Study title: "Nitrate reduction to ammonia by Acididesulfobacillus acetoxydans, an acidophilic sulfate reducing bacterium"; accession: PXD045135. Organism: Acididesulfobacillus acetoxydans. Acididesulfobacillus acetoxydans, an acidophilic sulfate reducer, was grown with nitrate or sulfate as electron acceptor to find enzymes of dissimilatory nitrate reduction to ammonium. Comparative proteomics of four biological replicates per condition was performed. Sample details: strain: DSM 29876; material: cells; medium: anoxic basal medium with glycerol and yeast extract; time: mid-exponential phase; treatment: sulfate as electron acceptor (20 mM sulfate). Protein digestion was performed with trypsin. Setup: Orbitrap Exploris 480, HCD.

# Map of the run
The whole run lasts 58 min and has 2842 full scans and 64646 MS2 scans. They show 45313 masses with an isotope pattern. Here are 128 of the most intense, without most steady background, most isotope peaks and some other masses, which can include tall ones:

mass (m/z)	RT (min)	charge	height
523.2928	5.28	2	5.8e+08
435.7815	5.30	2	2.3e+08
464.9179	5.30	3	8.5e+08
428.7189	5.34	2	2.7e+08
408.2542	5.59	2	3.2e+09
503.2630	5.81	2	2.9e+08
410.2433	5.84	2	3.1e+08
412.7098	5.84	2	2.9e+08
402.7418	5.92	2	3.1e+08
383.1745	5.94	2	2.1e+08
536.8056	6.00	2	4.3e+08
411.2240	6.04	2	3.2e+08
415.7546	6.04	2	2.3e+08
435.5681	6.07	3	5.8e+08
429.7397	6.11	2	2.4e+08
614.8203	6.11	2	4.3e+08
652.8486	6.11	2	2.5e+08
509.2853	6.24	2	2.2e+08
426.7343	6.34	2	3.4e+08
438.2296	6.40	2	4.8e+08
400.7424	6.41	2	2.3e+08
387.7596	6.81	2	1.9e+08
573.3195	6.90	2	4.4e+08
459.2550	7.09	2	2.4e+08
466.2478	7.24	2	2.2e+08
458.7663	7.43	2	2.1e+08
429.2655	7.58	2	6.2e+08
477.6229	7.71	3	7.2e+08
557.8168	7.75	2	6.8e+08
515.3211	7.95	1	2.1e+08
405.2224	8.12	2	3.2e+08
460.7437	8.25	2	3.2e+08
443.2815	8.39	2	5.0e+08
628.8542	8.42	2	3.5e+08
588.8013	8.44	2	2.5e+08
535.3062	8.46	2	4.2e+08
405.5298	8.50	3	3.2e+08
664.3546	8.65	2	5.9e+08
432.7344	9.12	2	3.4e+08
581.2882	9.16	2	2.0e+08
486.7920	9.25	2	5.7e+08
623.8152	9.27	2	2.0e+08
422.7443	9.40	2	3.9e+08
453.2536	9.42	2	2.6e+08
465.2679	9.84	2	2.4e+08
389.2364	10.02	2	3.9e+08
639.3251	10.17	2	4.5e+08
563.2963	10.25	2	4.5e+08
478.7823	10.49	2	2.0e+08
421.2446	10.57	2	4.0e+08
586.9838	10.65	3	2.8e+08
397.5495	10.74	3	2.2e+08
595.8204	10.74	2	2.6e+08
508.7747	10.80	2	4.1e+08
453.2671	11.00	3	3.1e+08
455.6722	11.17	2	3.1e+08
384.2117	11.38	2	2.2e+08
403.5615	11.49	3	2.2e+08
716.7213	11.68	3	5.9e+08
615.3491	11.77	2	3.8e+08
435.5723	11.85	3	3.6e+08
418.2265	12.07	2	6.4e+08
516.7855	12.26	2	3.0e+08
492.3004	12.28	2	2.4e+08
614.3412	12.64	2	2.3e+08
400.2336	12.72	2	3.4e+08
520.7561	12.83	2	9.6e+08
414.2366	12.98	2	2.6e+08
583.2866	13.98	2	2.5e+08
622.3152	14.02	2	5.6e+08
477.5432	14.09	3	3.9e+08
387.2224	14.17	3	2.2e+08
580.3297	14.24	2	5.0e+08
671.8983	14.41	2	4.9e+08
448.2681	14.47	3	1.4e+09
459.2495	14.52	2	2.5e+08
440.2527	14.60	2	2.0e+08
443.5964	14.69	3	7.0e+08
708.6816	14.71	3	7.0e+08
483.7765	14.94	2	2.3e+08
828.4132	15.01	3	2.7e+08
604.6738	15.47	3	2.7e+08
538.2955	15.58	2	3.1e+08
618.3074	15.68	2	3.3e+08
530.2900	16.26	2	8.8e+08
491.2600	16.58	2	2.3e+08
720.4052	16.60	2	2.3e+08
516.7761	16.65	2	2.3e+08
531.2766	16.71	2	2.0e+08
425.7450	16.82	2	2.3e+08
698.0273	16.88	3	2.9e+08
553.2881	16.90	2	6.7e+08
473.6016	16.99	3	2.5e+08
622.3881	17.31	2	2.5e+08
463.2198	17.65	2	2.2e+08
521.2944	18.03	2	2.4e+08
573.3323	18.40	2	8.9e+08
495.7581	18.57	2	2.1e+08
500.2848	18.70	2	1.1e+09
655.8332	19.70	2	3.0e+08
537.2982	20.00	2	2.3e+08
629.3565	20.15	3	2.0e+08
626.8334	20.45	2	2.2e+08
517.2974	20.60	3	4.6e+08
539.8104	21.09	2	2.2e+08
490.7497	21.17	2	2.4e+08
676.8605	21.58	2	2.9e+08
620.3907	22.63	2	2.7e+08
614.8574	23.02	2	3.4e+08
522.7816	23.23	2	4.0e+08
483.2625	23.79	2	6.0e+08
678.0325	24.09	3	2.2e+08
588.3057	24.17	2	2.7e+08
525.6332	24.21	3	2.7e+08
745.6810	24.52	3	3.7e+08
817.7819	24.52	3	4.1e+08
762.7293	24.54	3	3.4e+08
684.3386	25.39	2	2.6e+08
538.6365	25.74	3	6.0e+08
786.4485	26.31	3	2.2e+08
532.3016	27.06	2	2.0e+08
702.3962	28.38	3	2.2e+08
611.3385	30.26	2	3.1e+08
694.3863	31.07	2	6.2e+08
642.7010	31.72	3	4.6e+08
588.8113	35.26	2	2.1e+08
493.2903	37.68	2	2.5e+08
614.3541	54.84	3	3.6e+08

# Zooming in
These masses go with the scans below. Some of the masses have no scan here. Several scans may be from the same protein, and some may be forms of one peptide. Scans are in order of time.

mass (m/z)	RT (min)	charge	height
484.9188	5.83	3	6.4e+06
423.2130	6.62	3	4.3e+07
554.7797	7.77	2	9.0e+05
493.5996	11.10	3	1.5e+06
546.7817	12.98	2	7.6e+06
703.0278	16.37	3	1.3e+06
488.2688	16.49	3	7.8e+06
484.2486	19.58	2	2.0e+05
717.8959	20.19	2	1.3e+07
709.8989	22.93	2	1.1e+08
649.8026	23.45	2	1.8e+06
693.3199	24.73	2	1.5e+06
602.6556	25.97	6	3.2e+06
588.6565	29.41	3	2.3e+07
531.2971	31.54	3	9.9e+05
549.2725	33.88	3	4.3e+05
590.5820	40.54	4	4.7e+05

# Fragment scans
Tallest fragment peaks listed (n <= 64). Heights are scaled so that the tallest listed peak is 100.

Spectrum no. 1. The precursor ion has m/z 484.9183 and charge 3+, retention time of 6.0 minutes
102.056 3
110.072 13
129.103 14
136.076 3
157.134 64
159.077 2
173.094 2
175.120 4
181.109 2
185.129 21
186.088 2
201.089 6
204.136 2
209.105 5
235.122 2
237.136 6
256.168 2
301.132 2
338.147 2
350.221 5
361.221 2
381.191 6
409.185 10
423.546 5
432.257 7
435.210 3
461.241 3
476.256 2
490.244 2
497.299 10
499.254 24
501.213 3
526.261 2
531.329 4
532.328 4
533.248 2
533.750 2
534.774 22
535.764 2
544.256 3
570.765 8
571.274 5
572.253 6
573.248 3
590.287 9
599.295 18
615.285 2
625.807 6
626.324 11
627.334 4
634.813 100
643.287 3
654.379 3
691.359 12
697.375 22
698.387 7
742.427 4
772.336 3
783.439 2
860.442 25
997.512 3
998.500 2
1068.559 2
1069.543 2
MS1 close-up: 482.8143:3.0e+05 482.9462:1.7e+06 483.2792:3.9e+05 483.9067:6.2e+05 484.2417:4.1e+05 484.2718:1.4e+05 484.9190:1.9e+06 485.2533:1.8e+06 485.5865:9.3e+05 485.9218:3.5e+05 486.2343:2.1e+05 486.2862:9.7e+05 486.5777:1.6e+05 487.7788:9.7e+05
Assignment: ALAEAHYAEHRGK (prob. 99%)
Assignments:
102.056 3 immonium E
110.072 13 immonium H
129.103 14 y1-H2O
136.076 3 immonium Y
157.134 64 a2
159.077 2 ?
173.094 2 int AE-CO
175.120 4 ?
181.109 2 int AH-CO
185.129 21 b2
186.088 2 ?
201.089 6 int AE
204.136 2 y2
209.105 5 int AH
235.122 2 ?
237.136 6 ?
256.168 2 b3
301.132 2 int HY
338.147 2 int EAH
350.221 5 ?
361.221 2 ?
381.191 6 ?
409.185 10 int AEAH
423.546 5 y11^3
432.257 7 ?
435.210 3 ?
461.241 3 y12^3
476.256 2 ?
490.244 2 y8-H2O^2
497.299 10 y4
499.254 24 y8^2
501.213 3 int EAHY
526.261 2 y9-NH3^2
531.329 4 ?
532.328 4 ?
533.248 2 ?
533.750 2 ?
534.774 22 y9^2
535.764 2 ?
544.256 3 ?
570.765 8 ?
571.274 5 ?
572.253 6 ?
573.248 3 ?
590.287 9 y10-H2O^2
599.295 18 y10^2
615.285 2 ?
625.807 6 y11-H2O^2
626.324 11 ?
627.334 4 ?
634.813 100 y11^2
643.287 3 ?
654.379 3 ?
691.359 12 y12^2
697.375 22 y6
698.387 7 ?
742.427 4 ?
772.336 3 ?
783.439 2 ?
860.442 25 y7
997.512 3 y8
998.500 2 ?
1068.559 2 ?
1069.543 2 ?

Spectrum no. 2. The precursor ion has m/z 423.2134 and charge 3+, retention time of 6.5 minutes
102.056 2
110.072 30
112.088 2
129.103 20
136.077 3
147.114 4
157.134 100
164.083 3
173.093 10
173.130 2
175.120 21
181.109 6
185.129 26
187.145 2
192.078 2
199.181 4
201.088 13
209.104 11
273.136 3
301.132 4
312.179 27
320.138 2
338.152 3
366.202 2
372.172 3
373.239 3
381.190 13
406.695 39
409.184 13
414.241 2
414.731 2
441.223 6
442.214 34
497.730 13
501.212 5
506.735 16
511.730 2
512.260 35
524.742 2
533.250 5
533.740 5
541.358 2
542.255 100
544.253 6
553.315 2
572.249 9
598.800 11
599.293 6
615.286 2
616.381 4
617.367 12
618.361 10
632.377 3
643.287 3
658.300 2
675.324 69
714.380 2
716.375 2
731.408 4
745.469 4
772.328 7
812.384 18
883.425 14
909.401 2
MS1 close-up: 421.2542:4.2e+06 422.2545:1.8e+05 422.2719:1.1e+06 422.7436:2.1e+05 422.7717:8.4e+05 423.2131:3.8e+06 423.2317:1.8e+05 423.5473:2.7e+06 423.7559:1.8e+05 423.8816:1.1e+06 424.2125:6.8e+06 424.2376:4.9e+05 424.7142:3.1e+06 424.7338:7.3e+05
Relative to scan 1, this peptide measures about 185.11 Da lighter. The peaks in common include that scan's b2. Shifted by that mass, divided by the ion's charge: that scan's y4 to 312.18 (y2 here), y6 to 512.26 (y4 here), y7 to 675.32 (y5 here), y8 to 812.38 (y6 here), y8^2 to 406.70 (y6^2 here).
Assignment: ALAEAHYAEHR (prob. 99%)
Assignments:
102.056 2 immonium E
110.072 30 immonium H
112.088 2 immonium R-NH3
129.103 20 ?
136.077 3 immonium Y
147.114 4 ?
157.134 100 a2
164.083 3 ?
173.093 10 int AE-CO
173.130 2 ?
175.120 21 y1
181.109 6 int AH-CO
185.129 26 b2
187.145 2 ?
192.078 2 ?
199.181 4 ?
201.088 13 int AE
209.104 11 int AH
273.136 3 int HY-CO
301.132 4 int HY
312.179 27 y2
320.138 2 ?
338.152 3 ?
366.202 2 ?
372.172 3 ?
373.239 3 ?
381.190 13 ?
406.695 39 y6^2
409.184 13 int AEAH
414.241 2 ?
414.731 2 ?
441.223 6 y3
442.214 34 y7^2
497.730 13 y8-H2O^2
501.212 5 int EAHY
506.735 16 y8^2
511.730 2 ?
512.260 35 y4
524.742 2 ?
533.250 5 y9-H2O^2
533.740 5 y9-NH3^2
541.358 2 ?
542.255 100 y9^2
544.253 6 ?
553.315 2 ?
572.249 9 ?
598.800 11 y10^2
599.293 6 ?
615.286 2 ?
616.381 4 ?
617.367 12 ?
618.361 10 ?
632.377 3 ?
643.287 3 ?
658.300 2 y5-NH3
675.324 69 y5
714.380 2 ?
716.375 2 ?
731.408 4 ?
745.469 4 ?
772.328 7 ?
812.384 18 y6
883.425 14 y7
909.401 2 ?

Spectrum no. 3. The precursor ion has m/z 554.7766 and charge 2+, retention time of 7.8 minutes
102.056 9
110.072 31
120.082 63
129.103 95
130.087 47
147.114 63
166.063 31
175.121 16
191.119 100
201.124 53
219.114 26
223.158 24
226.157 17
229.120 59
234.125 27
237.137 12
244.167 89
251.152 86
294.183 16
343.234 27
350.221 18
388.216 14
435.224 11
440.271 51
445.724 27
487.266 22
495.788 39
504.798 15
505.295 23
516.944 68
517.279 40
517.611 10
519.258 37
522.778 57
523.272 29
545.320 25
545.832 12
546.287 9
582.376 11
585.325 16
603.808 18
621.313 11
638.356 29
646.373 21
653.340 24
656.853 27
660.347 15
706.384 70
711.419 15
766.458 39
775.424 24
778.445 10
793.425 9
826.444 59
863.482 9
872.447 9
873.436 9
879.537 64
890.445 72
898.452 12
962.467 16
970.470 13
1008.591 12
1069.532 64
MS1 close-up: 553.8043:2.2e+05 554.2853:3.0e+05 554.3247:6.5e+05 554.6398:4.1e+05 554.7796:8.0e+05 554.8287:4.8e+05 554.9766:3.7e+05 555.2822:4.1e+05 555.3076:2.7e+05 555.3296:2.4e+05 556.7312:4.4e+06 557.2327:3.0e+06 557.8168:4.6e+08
Assignment: AFDEM[+15.9949]RPVK (prob. 99%)
Assignments:
102.056 9 immonium E
110.072 31 ?
120.082 63 immonium F
129.103 95 y1-H2O
130.087 47 y1-NH3
147.114 63 y1
166.063 31 ?
175.121 16 ?
191.119 100 a2
201.124 53 ?
219.114 26 b2
223.158 24 ?
226.157 17 ?
229.120 59 ?
234.125 27 ?
237.137 12 ?
244.167 89 ?
251.152 86 ?
294.183 16 ?
343.234 27 y3
350.221 18 ?
388.216 14 y6^2
435.224 11 ?
440.271 51 ?
445.724 27 y7^2
487.266 22 ?
495.788 39 ?
504.798 15 ?
505.295 23 ?
516.944 68 ?
517.279 40 ?
517.611 10 ?
519.258 37 y8^2
522.778 57 precursor-CH4SO^2
523.272 29 ?
545.320 25 ?
545.832 12 ?
546.287 9 ?
582.376 11 y5-CH4SO
585.325 16 ?
603.808 18 ?
621.313 11 ?
638.356 29 ?
646.373 21 y5
653.340 24 ?
656.853 27 ?
660.347 15 ?
706.384 70 ?
711.419 15 y6-CH4SO
766.458 39 ?
775.424 24 y6
778.445 10 ?
793.425 9 ?
826.444 59 y7-CH4SO
863.482 9 ?
872.447 9 y7-H2O
873.436 9 ?
879.537 64 ?
890.445 72 y7
898.452 12 b8-CH4SO
962.467 16 ?
970.470 13 ?
1008.591 12 ?
1069.532 64 ?

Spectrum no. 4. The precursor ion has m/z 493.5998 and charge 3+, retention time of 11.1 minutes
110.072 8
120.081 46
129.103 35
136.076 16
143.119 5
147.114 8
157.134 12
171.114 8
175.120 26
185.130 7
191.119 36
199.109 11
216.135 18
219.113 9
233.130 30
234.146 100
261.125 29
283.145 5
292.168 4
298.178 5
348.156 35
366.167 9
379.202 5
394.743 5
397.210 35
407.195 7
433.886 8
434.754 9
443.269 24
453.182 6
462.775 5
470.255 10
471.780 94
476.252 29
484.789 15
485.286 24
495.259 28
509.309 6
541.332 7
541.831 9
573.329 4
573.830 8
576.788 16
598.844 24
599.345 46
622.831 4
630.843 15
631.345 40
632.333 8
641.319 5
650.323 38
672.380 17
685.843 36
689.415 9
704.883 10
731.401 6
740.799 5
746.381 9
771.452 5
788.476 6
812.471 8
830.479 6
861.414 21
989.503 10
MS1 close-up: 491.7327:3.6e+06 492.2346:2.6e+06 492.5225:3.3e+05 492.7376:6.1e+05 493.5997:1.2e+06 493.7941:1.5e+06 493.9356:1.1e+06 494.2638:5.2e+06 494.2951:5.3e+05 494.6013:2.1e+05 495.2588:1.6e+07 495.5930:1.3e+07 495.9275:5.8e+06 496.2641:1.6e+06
Against scan 3, the neutral mass is about 370.24 Da heavier. Shared peaks include scan 3's b2. Moved by the same mass, divided by the ion's charge: scan 3's y6^2 to 573.33 (y9^2 here), y7^2 to 630.84 (y10^2 here).
Assignment: AFDEM[+15.9949]RPVKITR (prob. 90%)
Assignments:
110.072 8 ?
120.081 46 immonium F
129.103 35 ?
136.076 16 ?
143.119 5 ?
147.114 8 ?
157.134 12 ?
171.114 8 ?
175.120 26 y1
185.130 7 ?
191.119 36 a2
199.109 11 ?
216.135 18 ?
219.113 9 b2
233.130 30 ?
234.146 100 ?
261.125 29 ?
283.145 5 ?
292.168 4 ?
298.178 5 ?
348.156 35 ?
366.167 9 ?
379.202 5 ?
394.743 5 ?
397.210 35 ?
407.195 7 ?
433.886 8 ?
434.754 9 ?
443.269 24 ?
453.182 6 ?
462.775 5 ?
470.255 10 ?
471.780 94 ?
476.252 29 ?
484.789 15 ?
485.286 24 ?
495.259 28 ?
509.309 6 ?
541.332 7 ?
541.831 9 ?
573.329 4 y9^2
573.830 8 ?
576.788 16 ?
598.844 24 y10-CH4SO^2
599.345 46 ?
622.831 4 ?
630.843 15 y10^2
631.345 40 ?
632.333 8 ?
641.319 5 ?
650.323 38 ?
672.380 17 ?
685.843 36 ?
689.415 9 ?
704.883 10 ?
731.401 6 ?
740.799 5 ?
746.381 9 ?
771.452 5 ?
788.476 6 ?
812.471 8 ?
830.479 6 ?
861.414 21 ?
989.503 10 ?

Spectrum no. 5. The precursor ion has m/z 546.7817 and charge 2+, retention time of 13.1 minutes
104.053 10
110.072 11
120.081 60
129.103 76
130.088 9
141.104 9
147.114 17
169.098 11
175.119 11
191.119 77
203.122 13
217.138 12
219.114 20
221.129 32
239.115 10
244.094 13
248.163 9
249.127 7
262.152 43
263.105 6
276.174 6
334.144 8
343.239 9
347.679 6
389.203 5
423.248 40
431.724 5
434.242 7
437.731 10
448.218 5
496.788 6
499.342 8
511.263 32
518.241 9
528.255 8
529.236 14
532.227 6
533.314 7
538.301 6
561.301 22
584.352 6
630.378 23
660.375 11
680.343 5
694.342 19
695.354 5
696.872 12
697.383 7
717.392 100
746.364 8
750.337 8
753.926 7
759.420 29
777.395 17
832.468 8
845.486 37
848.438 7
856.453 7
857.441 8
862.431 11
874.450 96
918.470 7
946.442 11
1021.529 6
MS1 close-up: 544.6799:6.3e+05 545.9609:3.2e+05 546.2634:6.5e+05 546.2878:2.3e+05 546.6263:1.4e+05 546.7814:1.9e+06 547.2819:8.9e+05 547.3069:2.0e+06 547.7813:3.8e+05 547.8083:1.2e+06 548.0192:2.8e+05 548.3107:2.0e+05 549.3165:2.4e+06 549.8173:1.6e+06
Relative to scan 3, this peptide measures about 15.99 Da lighter. Recurring here: scan 3's b2, y1 and y3. Moved by the same mass, divided by the ion's charge: scan 3's y5 to 630.38, y6 to 759.42, y7 to 874.45, y7^2 to 437.73, y8^2 to 511.26.
Assignment: AFDEMRPVK (prob. 99%)
Assignments:
104.053 10 immonium M
110.072 11 ?
120.081 60 immonium F
129.103 76 y1-H2O
130.088 9 y1-NH3
141.104 9 ?
147.114 17 y1
169.098 11 ?
175.119 11 ?
191.119 77 a2
203.122 13 ?
217.138 12 ?
219.114 20 b2
221.129 32 ?
239.115 10 ?
244.094 13 ?
248.163 9 ?
249.127 7 ?
262.152 43 ?
263.105 6 ?
276.174 6 ?
334.144 8 b3
343.239 9 y3
347.679 6 ?
389.203 5 ?
423.248 40 ?
431.724 5 ?
434.242 7 ?
437.731 10 y7^2
448.218 5 ?
496.788 6 ?
499.342 8 y4
511.263 32 y8^2
518.241 9 ?
528.255 8 ?
529.236 14 ?
532.227 6 ?
533.314 7 ?
538.301 6 ?
561.301 22 ?
584.352 6 ?
630.378 23 y5
660.375 11 ?
680.343 5 ?
694.342 19 ?
695.354 5 ?
696.872 12 ?
697.383 7 ?
717.392 100 ?
746.364 8 ?
750.337 8 b6
753.926 7 ?
759.420 29 y6
777.395 17 ?
832.468 8 ?
845.486 37 ?
848.438 7 ?
856.453 7 y7-H2O
857.441 8 y7-NH3
862.431 11 ?
874.450 96 y7
918.470 7 ?
946.442 11 b8
1021.529 6 y8
Likely co-fragmented peptide: TFKGVLADSR (2+), giving 175.12 = y1 | 249.13 = b2 | 262.15 = y2 | 434.24 = b4 | 448.22 = y4 | 533.31 = b5 | 561.30 = y5 | 660.38 = y6 | 717.39 = y7 | 845.49 = y8

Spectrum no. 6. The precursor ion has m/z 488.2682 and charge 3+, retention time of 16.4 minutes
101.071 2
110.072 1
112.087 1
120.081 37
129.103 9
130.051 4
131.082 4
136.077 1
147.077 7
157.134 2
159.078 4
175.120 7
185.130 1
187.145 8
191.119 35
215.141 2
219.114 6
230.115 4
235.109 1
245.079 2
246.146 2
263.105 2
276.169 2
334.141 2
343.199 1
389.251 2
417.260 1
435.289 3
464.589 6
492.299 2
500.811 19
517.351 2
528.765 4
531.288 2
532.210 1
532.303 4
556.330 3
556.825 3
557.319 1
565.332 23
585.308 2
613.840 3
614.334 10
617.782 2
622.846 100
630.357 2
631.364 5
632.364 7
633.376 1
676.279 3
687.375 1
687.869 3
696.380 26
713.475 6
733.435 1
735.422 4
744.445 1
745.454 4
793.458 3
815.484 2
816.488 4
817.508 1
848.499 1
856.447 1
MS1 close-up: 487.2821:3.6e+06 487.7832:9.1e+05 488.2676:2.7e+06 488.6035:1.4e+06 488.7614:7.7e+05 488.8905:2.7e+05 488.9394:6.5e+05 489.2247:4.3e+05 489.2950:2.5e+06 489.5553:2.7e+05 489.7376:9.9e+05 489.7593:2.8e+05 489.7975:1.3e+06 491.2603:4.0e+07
Compared with scan 4, this peptide measures about 15.99 Da lighter. The peaks in common include that scan's b2 and y1. Moved by the same mass, divided by the ion's charge: that scan's y9^2 to 565.33, y10^2 to 622.85.
Assignment: AFDEMRPVKITR (prob. 99%)
Assignments:
101.071 2 ?
110.072 1 ?
112.087 1 immonium R-NH3
120.081 37 immonium F
129.103 9 ?
130.051 4 ?
131.082 4 ?
136.077 1 ?
147.077 7 ?
157.134 2 ?
159.078 4 ?
175.120 7 y1
185.130 1 ?
187.145 8 int IT-CO
191.119 35 a2
215.141 2 int IT
219.114 6 b2
230.115 4 ?
235.109 1 int FD-CO
245.079 2 int DE
246.146 2 ?
263.105 2 int FD
276.169 2 y2
334.141 2 b3
343.199 1 ?
389.251 2 y3
417.260 1 ?
435.289 3 y7^2
464.589 6 y11^3
492.299 2 y8-NH3^2
500.811 19 y8^2
517.351 2 y4
528.765 4 ?
531.288 2 ?
532.210 1 ?
532.303 4 ?
556.330 3 y9-H2O^2
556.825 3 ?
557.319 1 ?
565.332 23 y9^2
585.308 2 b10-H2O^2
613.840 3 y10-H2O^2
614.334 10 y10-NH3^2
617.782 2 ?
622.846 100 y10^2
630.357 2 ?
631.364 5 ?
632.364 7 ?
633.376 1 ?
676.279 3 ?
687.375 1 y11-H2O^2
687.869 3 y11-NH3^2
696.380 26 y11^2
713.475 6 y6
733.435 1 ?
735.422 4 ?
744.445 1 ?
745.454 4 ?
793.458 3 ?
815.484 2 ?
816.488 4 ?
817.508 1 ?
848.499 1 ?
856.447 1 ?
Likely co-fragmented peptide: SAALVDIQR (2+), giving 159.08 = b2 | 230.12 = b3 | 343.20 = b4 | 531.29 = y4 | 630.36 = y5

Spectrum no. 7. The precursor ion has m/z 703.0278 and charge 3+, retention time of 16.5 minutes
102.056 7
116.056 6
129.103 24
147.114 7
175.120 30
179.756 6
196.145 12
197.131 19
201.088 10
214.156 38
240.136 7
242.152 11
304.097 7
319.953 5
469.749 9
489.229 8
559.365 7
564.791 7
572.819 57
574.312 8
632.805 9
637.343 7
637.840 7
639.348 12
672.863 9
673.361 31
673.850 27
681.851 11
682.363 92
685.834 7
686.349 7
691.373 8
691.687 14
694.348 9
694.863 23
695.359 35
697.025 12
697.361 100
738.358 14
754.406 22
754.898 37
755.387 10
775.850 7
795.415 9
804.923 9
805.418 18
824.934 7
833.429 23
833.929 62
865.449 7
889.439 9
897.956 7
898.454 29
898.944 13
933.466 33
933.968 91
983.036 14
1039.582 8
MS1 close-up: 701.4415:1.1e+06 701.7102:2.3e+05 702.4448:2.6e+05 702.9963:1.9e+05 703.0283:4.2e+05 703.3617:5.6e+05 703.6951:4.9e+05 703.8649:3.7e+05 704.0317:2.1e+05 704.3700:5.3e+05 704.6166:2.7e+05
Assignment: QIAEGTYAEPPFGRESAKR (prob. 90%)
Assignments:
102.056 7 immonium E
116.056 6 ?
129.103 24 ?
147.114 7 ?
175.120 30 y1
179.756 6 ?
196.145 12 ?
197.131 19 ?
201.088 10 ?
214.156 38 a2
240.136 7 ?
242.152 11 b2
304.097 7 ?
319.953 5 ?
469.749 9 ?
489.229 8 ?
559.365 7 ?
564.791 7 ?
572.819 57 y10^2
574.312 8 ?
632.805 9 ?
637.343 7 y11^2
637.840 7 y11^2+i
639.348 12 ?
672.863 9 y12^2
673.361 31 ?
673.850 27 ?
681.851 11 ?
682.363 92 ?
685.834 7 ?
686.349 7 ?
691.373 8 ?
691.687 14 ?
694.348 9 ?
694.863 23 ?
695.359 35 ?
697.025 12 precursor-H2O^3
697.361 100 precursor-NH3^3
738.358 14 ?
754.406 22 ?
754.898 37 ?
755.387 10 ?
775.850 7 ?
795.415 9 ?
804.923 9 y14^2
805.418 18 ?
824.934 7 ?
833.429 23 y15^2
833.929 62 ?
865.449 7 ?
889.439 9 y16-NH3^2
897.956 7 y16^2
898.454 29 ?
898.944 13 ?
933.466 33 y17^2
933.968 91 ?
983.036 14 ?
1039.582 8 ?

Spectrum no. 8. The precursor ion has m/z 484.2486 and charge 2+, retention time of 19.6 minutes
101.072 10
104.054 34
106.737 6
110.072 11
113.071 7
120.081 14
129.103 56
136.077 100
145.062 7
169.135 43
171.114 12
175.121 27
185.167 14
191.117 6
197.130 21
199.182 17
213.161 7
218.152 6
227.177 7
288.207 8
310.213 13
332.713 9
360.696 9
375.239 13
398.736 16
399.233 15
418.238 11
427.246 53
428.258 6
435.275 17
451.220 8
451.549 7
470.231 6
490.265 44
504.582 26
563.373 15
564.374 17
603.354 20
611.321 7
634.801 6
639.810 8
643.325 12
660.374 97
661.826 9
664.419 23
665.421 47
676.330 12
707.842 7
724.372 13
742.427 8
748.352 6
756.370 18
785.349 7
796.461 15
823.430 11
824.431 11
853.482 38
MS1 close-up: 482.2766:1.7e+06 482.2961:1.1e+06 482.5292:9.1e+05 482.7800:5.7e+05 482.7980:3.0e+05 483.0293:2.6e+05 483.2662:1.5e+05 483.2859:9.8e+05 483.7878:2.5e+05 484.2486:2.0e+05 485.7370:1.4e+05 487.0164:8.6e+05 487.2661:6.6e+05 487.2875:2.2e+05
Assignment: GSYGIDISR (prob. 99%)
Assignments:
101.072 10 ?
104.054 34 ?
106.737 6 ?
110.072 11 ?
113.071 7 ?
120.081 14 ?
129.103 56 ?
136.077 100 immonium Y
145.062 7 b2
169.135 43 ?
171.114 12 ?
175.121 27 y1
185.167 14 ?
191.117 6 ?
197.130 21 ?
199.182 17 ?
213.161 7 ?
218.152 6 ?
227.177 7 ?
288.207 8 ?
310.213 13 ?
332.713 9 ?
360.696 9 ?
375.239 13 y3
398.736 16 ?
399.233 15 ?
418.238 11 ?
427.246 53 ?
428.258 6 ?
435.275 17 ?
451.220 8 ?
451.549 7 ?
470.231 6 ?
490.265 44 y4
504.582 26 ?
563.373 15 ?
564.374 17 ?
603.354 20 y5
611.321 7 ?
634.801 6 ?
639.810 8 ?
643.325 12 ?
660.374 97 y6
661.826 9 ?
664.419 23 ?
665.421 47 ?
676.330 12 ?
707.842 7 ?
724.372 13 ?
742.427 8 ?
748.352 6 ?
756.370 18 ?
785.349 7 ?
796.461 15 ?
823.430 11 y7
824.431 11 y7+i
853.482 38 ?

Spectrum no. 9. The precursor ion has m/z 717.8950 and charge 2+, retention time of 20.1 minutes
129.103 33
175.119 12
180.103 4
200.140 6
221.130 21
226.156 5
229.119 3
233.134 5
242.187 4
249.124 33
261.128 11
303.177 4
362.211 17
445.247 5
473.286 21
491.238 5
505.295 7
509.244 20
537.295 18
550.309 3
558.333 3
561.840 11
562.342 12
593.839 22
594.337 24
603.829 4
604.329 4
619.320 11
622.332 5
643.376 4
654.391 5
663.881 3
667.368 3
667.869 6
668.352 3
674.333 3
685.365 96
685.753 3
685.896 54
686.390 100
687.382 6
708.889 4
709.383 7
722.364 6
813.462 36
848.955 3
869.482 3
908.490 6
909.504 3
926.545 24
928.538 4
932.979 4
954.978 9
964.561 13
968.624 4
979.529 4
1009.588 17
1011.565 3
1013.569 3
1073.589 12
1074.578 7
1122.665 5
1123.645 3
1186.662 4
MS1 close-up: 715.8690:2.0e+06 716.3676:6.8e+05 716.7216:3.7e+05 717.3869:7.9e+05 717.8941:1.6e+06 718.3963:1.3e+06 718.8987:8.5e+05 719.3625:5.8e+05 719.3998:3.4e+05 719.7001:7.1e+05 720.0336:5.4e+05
Assignment: TFIM[+15.9949]LKPDAVQR (prob. 99%)
Assignments:
129.103 33 ?
175.119 12 y1
180.103 4 ?
200.140 6 ?
221.130 21 a2
226.156 5 int KP
229.119 3 ?
233.134 5 int IM[+15.9949]-CO
242.187 4 int LK
249.124 33 b2
261.128 11 int IM[+15.9949]
303.177 4 y2
362.211 17 b3
445.247 5 b4-CH4SO
473.286 21 y4
491.238 5 b4-H2O
505.295 7 y9-CH4SO^2
509.244 20 b4
537.295 18 y9^2
550.309 3 ?
558.333 3 b5-CH4SO
561.840 11 y10-CH4SO^2
562.342 12 y10-CH4SO^2+i
593.839 22 y10^2
594.337 24 a5
603.829 4 ?
604.329 4 ?
619.320 11 ?
622.332 5 b5
643.376 4 ?
654.391 5 ?
663.881 3 ?
667.368 3 y11^2
667.869 6 ?
668.352 3 ?
674.333 3 ?
685.365 96 y6
685.753 3 ?
685.896 54 precursor-CH4SO^2
686.390 100 ?
687.382 6 ?
708.889 4 precursor-H2O^2
709.383 7 precursor-NH3^2
722.364 6 ?
813.462 36 y7
848.955 3 ?
869.482 3 ?
908.490 6 ?
909.504 3 y8-NH3
926.545 24 y8
928.538 4 ?
932.979 4 ?
954.978 9 ?
964.561 13 ?
968.624 4 ?
979.529 4 ?
1009.588 17 y9-CH4SO
1011.565 3 ?
1013.569 3 ?
1073.589 12 y9
1074.578 7 ?
1122.665 5 y10-CH4SO
1123.645 3 ?
1186.662 4 y10

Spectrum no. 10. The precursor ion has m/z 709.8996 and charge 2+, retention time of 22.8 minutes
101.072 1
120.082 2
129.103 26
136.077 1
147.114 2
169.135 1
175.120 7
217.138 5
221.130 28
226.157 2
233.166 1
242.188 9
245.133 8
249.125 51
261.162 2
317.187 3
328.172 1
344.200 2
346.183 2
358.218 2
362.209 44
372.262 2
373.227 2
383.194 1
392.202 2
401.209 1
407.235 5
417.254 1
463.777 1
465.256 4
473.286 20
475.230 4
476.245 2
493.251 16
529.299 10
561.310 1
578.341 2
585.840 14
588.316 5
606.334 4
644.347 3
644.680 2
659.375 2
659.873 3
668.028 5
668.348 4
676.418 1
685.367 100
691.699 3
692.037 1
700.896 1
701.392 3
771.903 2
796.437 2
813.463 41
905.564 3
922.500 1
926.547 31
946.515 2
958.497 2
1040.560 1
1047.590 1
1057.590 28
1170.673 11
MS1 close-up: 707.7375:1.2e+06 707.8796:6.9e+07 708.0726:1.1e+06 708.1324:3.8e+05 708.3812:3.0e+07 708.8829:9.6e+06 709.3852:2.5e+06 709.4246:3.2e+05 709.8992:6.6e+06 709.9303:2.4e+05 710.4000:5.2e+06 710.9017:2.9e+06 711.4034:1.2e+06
Relative to scan 9, this peptide measures about 15.99 Da lighter. The peaks in common include that scan's b2, b3, y1, y4, y6, y7 and y8. Shifted by that mass, divided by the ion's charge: that scan's b4 to 493.25, b5 to 606.33, y9 to 1057.59, y9^2 to 529.30, y10 to 1170.67.
Assignment: TFIMLKPDAVQR (prob. 99%)
Assignments:
101.072 1 immonium Q
120.082 2 immonium F
129.103 26 ?
136.077 1 ?
147.114 2 ?
169.135 1 ?
175.120 7 y1
217.138 5 int IM-CO
221.130 28 a2
226.157 2 int KP
233.166 1 int FI-CO
242.188 9 int LK
245.133 8 int IM
249.125 51 b2
261.162 2 int FI
317.187 3 ?
328.172 1 ?
344.200 2 b3-H2O
346.183 2 ?
358.218 2 int IML
362.209 44 b3
372.262 2 ?
373.227 2 int MLK
383.194 1 int PDAV
392.202 2 int FIM
401.209 1 ?
407.235 5 y7^2
417.254 1 ?
463.777 1 y8^2
465.256 4 a4
473.286 20 y4
475.230 4 ?
476.245 2 ?
493.251 16 b4
529.299 10 y9^2
561.310 1 ?
578.341 2 a5
585.840 14 y10^2
588.316 5 y5
606.334 4 b5
644.347 3 ?
644.680 2 ?
659.375 2 y11^2
659.873 3 y11^2+i
668.028 5 ?
668.348 4 ?
676.418 1 ?
685.367 100 y6
691.699 3 ?
692.037 1 ?
700.896 1 precursor-H2O^2
701.392 3 precursor-NH3^2
771.903 2 ?
796.437 2 y7-NH3
813.463 41 y7
905.564 3 ?
922.500 1 ?
926.547 31 y8
946.515 2 b8
958.497 2 ?
1040.560 1 y9-NH3
1047.590 1 ?
1057.590 28 y9
1170.673 11 y10

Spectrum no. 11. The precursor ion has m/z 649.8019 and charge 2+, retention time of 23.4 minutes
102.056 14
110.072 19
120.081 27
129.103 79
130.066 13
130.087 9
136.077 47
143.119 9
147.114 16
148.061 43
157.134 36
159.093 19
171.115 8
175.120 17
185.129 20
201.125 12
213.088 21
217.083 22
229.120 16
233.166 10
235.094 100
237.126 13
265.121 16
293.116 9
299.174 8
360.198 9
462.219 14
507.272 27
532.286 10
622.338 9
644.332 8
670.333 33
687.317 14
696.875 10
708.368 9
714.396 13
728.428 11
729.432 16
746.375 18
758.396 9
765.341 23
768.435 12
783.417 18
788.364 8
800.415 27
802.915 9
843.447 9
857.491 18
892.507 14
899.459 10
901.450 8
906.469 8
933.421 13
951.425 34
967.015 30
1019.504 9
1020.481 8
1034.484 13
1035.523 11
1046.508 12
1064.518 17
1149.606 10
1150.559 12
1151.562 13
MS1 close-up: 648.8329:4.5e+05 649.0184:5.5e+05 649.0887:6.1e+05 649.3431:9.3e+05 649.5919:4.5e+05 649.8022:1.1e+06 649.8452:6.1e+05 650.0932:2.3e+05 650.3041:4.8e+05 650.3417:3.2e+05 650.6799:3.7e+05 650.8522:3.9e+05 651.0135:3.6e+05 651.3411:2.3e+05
Assignment: YTKAGEDWLSE (prob. 99%)
Assignments:
102.056 14 immonium E
110.072 19 ?
120.081 27 ?
129.103 79 ?
130.066 13 ?
130.087 9 ?
136.077 47 immonium Y
143.119 9 ?
147.114 16 ?
148.061 43 y1
157.134 36 ?
159.093 19 immonium W
171.115 8 ?
175.120 17 ?
185.129 20 ?
201.125 12 ?
213.088 21 ?
217.083 22 y2-H2O
229.120 16 ?
233.166 10 ?
235.094 100 y2
237.126 13 a2
265.121 16 b2
293.116 9 ?
299.174 8 ?
360.198 9 ?
462.219 14 ?
507.272 27 ?
532.286 10 ?
622.338 9 ?
644.332 8 ?
670.333 33 ?
687.317 14 ?
696.875 10 ?
708.368 9 ?
714.396 13 ?
728.428 11 ?
729.432 16 ?
746.375 18 ?
758.396 9 ?
765.341 23 b7
768.435 12 ?
783.417 18 ?
788.364 8 ?
800.415 27 ?
802.915 9 ?
843.447 9 ?
857.491 18 ?
892.507 14 ?
899.459 10 ?
901.450 8 ?
906.469 8 ?
933.421 13 b8-H2O
951.425 34 b8
967.015 30 ?
1019.504 9 ?
1020.481 8 ?
1034.484 13 y9
1035.523 11 ?
1046.508 12 b9-H2O
1064.518 17 b9
1149.606 10 ?
1150.559 12 ?
1151.562 13 ?

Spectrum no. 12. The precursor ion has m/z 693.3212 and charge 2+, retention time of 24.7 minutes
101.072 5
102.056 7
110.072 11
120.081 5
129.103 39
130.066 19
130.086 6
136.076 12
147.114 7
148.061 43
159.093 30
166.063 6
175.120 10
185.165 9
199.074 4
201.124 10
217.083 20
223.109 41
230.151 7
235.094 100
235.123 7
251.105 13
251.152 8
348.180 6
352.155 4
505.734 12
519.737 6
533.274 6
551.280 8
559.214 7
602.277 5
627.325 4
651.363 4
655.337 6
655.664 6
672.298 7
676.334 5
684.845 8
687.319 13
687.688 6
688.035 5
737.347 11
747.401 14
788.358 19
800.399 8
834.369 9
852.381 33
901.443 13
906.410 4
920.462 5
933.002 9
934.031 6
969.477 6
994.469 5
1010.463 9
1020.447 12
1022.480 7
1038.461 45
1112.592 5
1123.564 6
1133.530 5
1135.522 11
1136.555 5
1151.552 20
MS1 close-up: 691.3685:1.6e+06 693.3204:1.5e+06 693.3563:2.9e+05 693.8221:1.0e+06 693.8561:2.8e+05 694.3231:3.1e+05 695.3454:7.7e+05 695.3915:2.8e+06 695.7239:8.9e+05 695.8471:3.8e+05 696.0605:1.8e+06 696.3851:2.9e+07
Relative to scan 11, this peptide measures about 87.04 Da heavier. The peaks in common include scan 11's y1 and y2. Moved by the same mass: that scan's b2 to 352.16 (b3 here), b7 to 852.38 (b8 here), b8 to 1038.46 (b9 here), b9 to 1151.55 (b10 here).
Assignment: SYTKAGEDWLSE (prob. 99%)
Assignments:
101.072 5 ?
102.056 7 immonium E
110.072 11 ?
120.081 5 ?
129.103 39 ?
130.066 19 ?
130.086 6 ?
136.076 12 immonium Y
147.114 7 ?
148.061 43 y1
159.093 30 immonium W
166.063 6 ?
175.120 10 ?
185.165 9 ?
199.074 4 ?
201.124 10 int LS
217.083 20 y2-H2O
223.109 41 a2
230.151 7 int TK
235.094 100 y2
235.123 7 ?
251.105 13 b2
251.152 8 ?
348.180 6 y3
352.155 4 b3
505.734 12 ?
519.737 6 b9^2
533.274 6 b5-H2O
551.280 8 b5
559.214 7 ?
602.277 5 ?
627.325 4 ?
651.363 4 ?
655.337 6 ?
655.664 6 ?
672.298 7 ?
676.334 5 ?
684.845 8 ?
687.319 13 ?
687.688 6 ?
688.035 5 ?
737.347 11 b7
747.401 14 ?
788.358 19 ?
800.399 8 ?
834.369 9 b8-H2O
852.381 33 b8
901.443 13 ?
906.410 4 ?
920.462 5 ?
933.002 9 ?
934.031 6 ?
969.477 6 ?
994.469 5 ?
1010.463 9 a9
1020.447 12 b9-H2O
1022.480 7 ?
1038.461 45 b9
1112.592 5 ?
1123.564 6 ?
1133.530 5 b10-H2O
1135.522 11 y10
1136.555 5 ?
1151.552 20 b10

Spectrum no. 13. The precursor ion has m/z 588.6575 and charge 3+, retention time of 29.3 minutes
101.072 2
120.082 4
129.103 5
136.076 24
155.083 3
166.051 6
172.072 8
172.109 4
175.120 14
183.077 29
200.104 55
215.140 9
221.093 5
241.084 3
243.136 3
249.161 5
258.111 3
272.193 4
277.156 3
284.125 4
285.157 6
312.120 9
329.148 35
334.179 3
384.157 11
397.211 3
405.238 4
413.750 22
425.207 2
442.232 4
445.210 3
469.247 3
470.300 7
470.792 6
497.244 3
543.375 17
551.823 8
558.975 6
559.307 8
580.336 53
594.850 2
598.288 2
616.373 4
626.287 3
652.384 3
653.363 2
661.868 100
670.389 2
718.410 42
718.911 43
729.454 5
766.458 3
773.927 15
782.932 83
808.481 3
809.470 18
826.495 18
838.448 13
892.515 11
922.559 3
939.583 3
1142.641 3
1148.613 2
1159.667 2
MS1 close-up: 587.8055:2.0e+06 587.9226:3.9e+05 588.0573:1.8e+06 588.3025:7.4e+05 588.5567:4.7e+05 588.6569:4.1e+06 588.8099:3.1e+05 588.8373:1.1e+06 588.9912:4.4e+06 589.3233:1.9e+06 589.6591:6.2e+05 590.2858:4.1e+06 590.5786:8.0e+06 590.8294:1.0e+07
Assignment: AQEIYGYLPADVLRR (prob. 99%)
Assignments:
101.072 2 immonium Q
120.082 4 ?
129.103 5 ?
136.076 24 immonium Y
155.083 3 ?
166.051 6 ?
172.072 8 ?
172.109 4 a2
175.120 14 y1
183.077 29 b2-NH3
200.104 55 b2
215.140 9 int EI-CO
221.093 5 int YG
241.084 3 ?
243.136 3 int EI
249.161 5 int IY-CO
258.111 3 int QE
272.193 4 y4^2
277.156 3 int IY
284.125 4 int PAD
285.157 6 ?
312.120 9 b3-NH3
329.148 35 b3
334.179 3 int IYG
384.157 11 int YGY
397.211 3 int LPAD
405.238 4 y7-NH3^2
413.750 22 y7^2
425.207 2 b4-NH3
442.232 4 b4
445.210 3 ?
469.247 3 ?
470.300 7 ?
470.792 6 ?
497.244 3 int IYGY
543.375 17 y4
551.823 8 y9^2
558.975 6 ?
559.307 8 ?
580.336 53 y10^2
594.850 2 ?
598.288 2 ?
616.373 4 ?
626.287 3 ?
652.384 3 int PADVLR
653.363 2 ?
661.868 100 y11^2
670.389 2 ?
718.410 42 y12^2
718.911 43 y12^2+i
729.454 5 ?
766.458 3 ?
773.927 15 y13-H2O^2
782.932 83 y13^2
808.481 3 y7-H2O
809.470 18 y7-NH3
826.495 18 y7
838.448 13 y14-NH3^2
892.515 11 ?
922.559 3 y8-NH3
939.583 3 y8
1142.641 3 y10-NH3
1148.613 2 ?
1159.667 2 y10
Likely co-fragmented peptide: NGIYIIDLQK (2+), giving 172.07 = b2 | 285.16 = b3 | 616.37 = y5 | 729.45 = y6 | 892.52 = y7

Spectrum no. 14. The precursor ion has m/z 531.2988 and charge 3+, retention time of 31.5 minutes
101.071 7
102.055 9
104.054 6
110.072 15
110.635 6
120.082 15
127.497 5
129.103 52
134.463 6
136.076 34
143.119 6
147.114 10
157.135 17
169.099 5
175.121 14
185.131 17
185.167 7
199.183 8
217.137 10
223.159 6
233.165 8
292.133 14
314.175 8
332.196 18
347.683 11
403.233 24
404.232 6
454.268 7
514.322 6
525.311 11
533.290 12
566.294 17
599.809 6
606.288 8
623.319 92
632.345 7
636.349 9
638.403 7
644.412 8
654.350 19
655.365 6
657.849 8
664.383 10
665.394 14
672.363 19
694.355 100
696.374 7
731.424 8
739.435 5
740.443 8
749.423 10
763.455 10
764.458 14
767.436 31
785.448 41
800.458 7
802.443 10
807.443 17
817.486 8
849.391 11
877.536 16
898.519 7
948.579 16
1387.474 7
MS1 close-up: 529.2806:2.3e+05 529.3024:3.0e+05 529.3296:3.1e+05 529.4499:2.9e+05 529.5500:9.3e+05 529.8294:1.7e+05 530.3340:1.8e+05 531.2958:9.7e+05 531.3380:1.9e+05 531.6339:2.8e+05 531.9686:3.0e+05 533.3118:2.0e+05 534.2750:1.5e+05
Assignment: ETKLAELLAGYAGQK (prob. 99%)
Assignments:
101.071 7 immonium Q
102.055 9 a1
104.054 6 ?
110.072 15 ?
110.635 6 ?
120.082 15 ?
127.497 5 ?
129.103 52 y1-H2O
134.463 6 ?
136.076 34 immonium Y
143.119 6 ?
147.114 10 y1
157.135 17 int LA-CO
169.099 5 ?
175.121 14 ?
185.131 17 int LA
185.167 7 ?
199.183 8 ?
217.137 10 ?
223.159 6 ?
233.165 8 ?
292.133 14 int AGY
314.175 8 int LAE
332.196 18 y3
347.683 11 y7^2
403.233 24 y4
404.232 6 ?
454.268 7 b4-H2O
514.322 6 ?
525.311 11 b5-H2O
533.290 12 ?
566.294 17 y5
599.809 6 ?
606.288 8 y6-NH3
623.319 92 y6
632.345 7 ?
636.349 9 ?
638.403 7 ?
644.412 8 ?
654.350 19 b6-H2O
655.365 6 ?
657.849 8 ?
664.383 10 ?
665.394 14 ?
672.363 19 b6
694.355 100 y7
696.374 7 ?
731.424 8 ?
739.435 5 ?
740.443 8 ?
749.423 10 ?
763.455 10 ?
764.458 14 ?
767.436 31 b7-H2O
785.448 41 b7
800.458 7 ?
802.443 10 ?
807.443 17 y8
817.486 8 ?
849.391 11 ?
877.536 16 ?
898.519 7 ?
948.579 16 ?
1387.474 7 ?

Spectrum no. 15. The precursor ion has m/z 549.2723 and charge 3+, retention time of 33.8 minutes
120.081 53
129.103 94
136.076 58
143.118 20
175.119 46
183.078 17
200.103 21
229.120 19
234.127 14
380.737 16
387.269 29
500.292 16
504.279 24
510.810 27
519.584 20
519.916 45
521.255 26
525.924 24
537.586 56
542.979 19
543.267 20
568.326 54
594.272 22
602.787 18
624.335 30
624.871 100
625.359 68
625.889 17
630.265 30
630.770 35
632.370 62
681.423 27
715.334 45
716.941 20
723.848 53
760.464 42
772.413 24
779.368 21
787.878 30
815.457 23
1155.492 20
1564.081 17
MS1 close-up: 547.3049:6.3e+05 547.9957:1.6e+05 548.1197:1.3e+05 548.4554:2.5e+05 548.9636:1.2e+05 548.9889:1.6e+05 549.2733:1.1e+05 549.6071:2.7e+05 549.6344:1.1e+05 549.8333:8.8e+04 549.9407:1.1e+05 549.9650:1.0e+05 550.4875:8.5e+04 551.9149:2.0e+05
Assignment: AQEIYGYLPADVLR + a calcium ion in place of two protons (+37.947 Da) (site open) (prob. 40%); or something unlisted (prob. 60%)
Assignments:
120.081 53 ?
129.103 94 ?
136.076 58 immonium Y
143.118 20 ?
175.119 46 y1
183.078 17 b2-NH3
200.103 21 b2
229.120 19 ?
234.127 14 ?
380.737 16 ?
387.269 29 y3
500.292 16 ?
504.279 24 ?
510.810 27 ?
519.584 20 ?
519.916 45 ?
521.255 26 y9^2
525.924 24 ?
537.586 56 ?
542.979 19 ?
543.267 20 precursor-H2O^3
568.326 54 ?
594.272 22 y10-NH3^2
602.787 18 y10^2
624.335 30 ?
624.871 100 ?
625.359 68 ?
625.889 17 ?
630.265 30 ?
630.770 35 ?
632.370 62 ?
681.423 27 ?
715.334 45 y12-NH3^2
716.941 20 ?
723.848 53 y12^2
760.464 42 ?
772.413 24 ?
779.368 21 y13-NH3^2
787.878 30 y13^2
815.457 23 ?
1155.492 20 ?
1564.081 17 ?

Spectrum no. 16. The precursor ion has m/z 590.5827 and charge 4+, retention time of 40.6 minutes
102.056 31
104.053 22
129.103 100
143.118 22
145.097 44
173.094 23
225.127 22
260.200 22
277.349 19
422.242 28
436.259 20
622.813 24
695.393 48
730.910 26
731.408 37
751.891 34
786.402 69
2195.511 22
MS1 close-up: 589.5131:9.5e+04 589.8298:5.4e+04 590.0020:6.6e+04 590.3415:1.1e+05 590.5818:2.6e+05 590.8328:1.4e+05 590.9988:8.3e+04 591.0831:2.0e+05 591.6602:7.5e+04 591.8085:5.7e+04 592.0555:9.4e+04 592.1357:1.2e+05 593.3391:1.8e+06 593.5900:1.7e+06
Assignment: TAEKLNELAGVLNQEVDKFKI (prob. 90%)
Assignments:
102.056 31 immonium E
104.053 22 ?
129.103 100 ?
143.118 22 ?
145.097 44 a2
173.094 23 b2
225.127 22 ?
260.200 22 y2
277.349 19 ?
422.242 28 ?
436.259 20 ?
622.813 24 ?
695.393 48 y12^2
730.910 26 y13^2
731.408 37 y13^2+i
751.891 34 ?
786.402 69 b7
2195.511 22 ?

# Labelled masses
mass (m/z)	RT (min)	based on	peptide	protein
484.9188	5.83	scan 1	ALAEAHYAEHRGK	ndk
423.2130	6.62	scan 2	ALAEAHYAEHR	ndk
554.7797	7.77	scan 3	AFDEM[+15.9949]RPVK	rph
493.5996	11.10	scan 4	AFDEM[+15.9949]RPVKITR	rph
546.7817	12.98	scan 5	AFDEMRPVK	rph
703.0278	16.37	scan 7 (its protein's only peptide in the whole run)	QIAEGTYAEPPFGRESAKR	Peptidase S54, rhomboid domain protein (A0A8S0W8K4) (rests on one peptide)
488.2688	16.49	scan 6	AFDEMRPVKITR	rph
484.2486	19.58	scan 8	GSYGIDISR	ndk
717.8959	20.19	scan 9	TFIM[+15.9949]LKPDAVQR	ndk
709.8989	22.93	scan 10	TFIMLKPDAVQR	ndk
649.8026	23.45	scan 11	YTKAGEDWLSE	ndk
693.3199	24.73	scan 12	SYTKAGEDWLSE	ndk
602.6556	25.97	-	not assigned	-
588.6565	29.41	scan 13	AQEIYGYLPADVLRR	NADH-quinone oxidoreductase subunit E-like (A0A8S0WX46)
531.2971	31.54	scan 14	ETKLAELLAGYAGQK	NADH-quinone oxidoreductase subunit E-like (A0A8S0WX46)
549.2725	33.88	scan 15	AQEIYGYLPADVLR, carrying a calcium ion in place of two protons (+37.947 Da) at an undetermined site (only a guess)	NADH-quinone oxidoreductase subunit E-like (A0A8S0WX46), if the peptide is right
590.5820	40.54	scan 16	TAEKLNELAGVLNQEVDKFKI	Methyl-accepting chemotaxis protein (MCP) signalling domain (A0A8S0WM98)

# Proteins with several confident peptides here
- Scans 1, 2, 8, 9, 10, 11 and 12: 6 peptides of Nucleoside diphosphate kinase (ndk, A0A8S0X3A2). These scans cover residues 4-15, 43-55, 103-111 and 138-149 of its 149 residues.
- Scans 3, 4, 5 and 6: 2 peptides of Ribonuclease PH (rph, A0A8S0W1L2). These scans cover residues 8-19 of its 240 residues.
- Scans 13 and 14: 2 peptides of NADH-quinone oxidoreductase subunit E-like (DEACI_0616, A0A8S0WX46). These scans cover residues 13-27 and 37-51 of its 160 residues. Scan 15 may belong here too.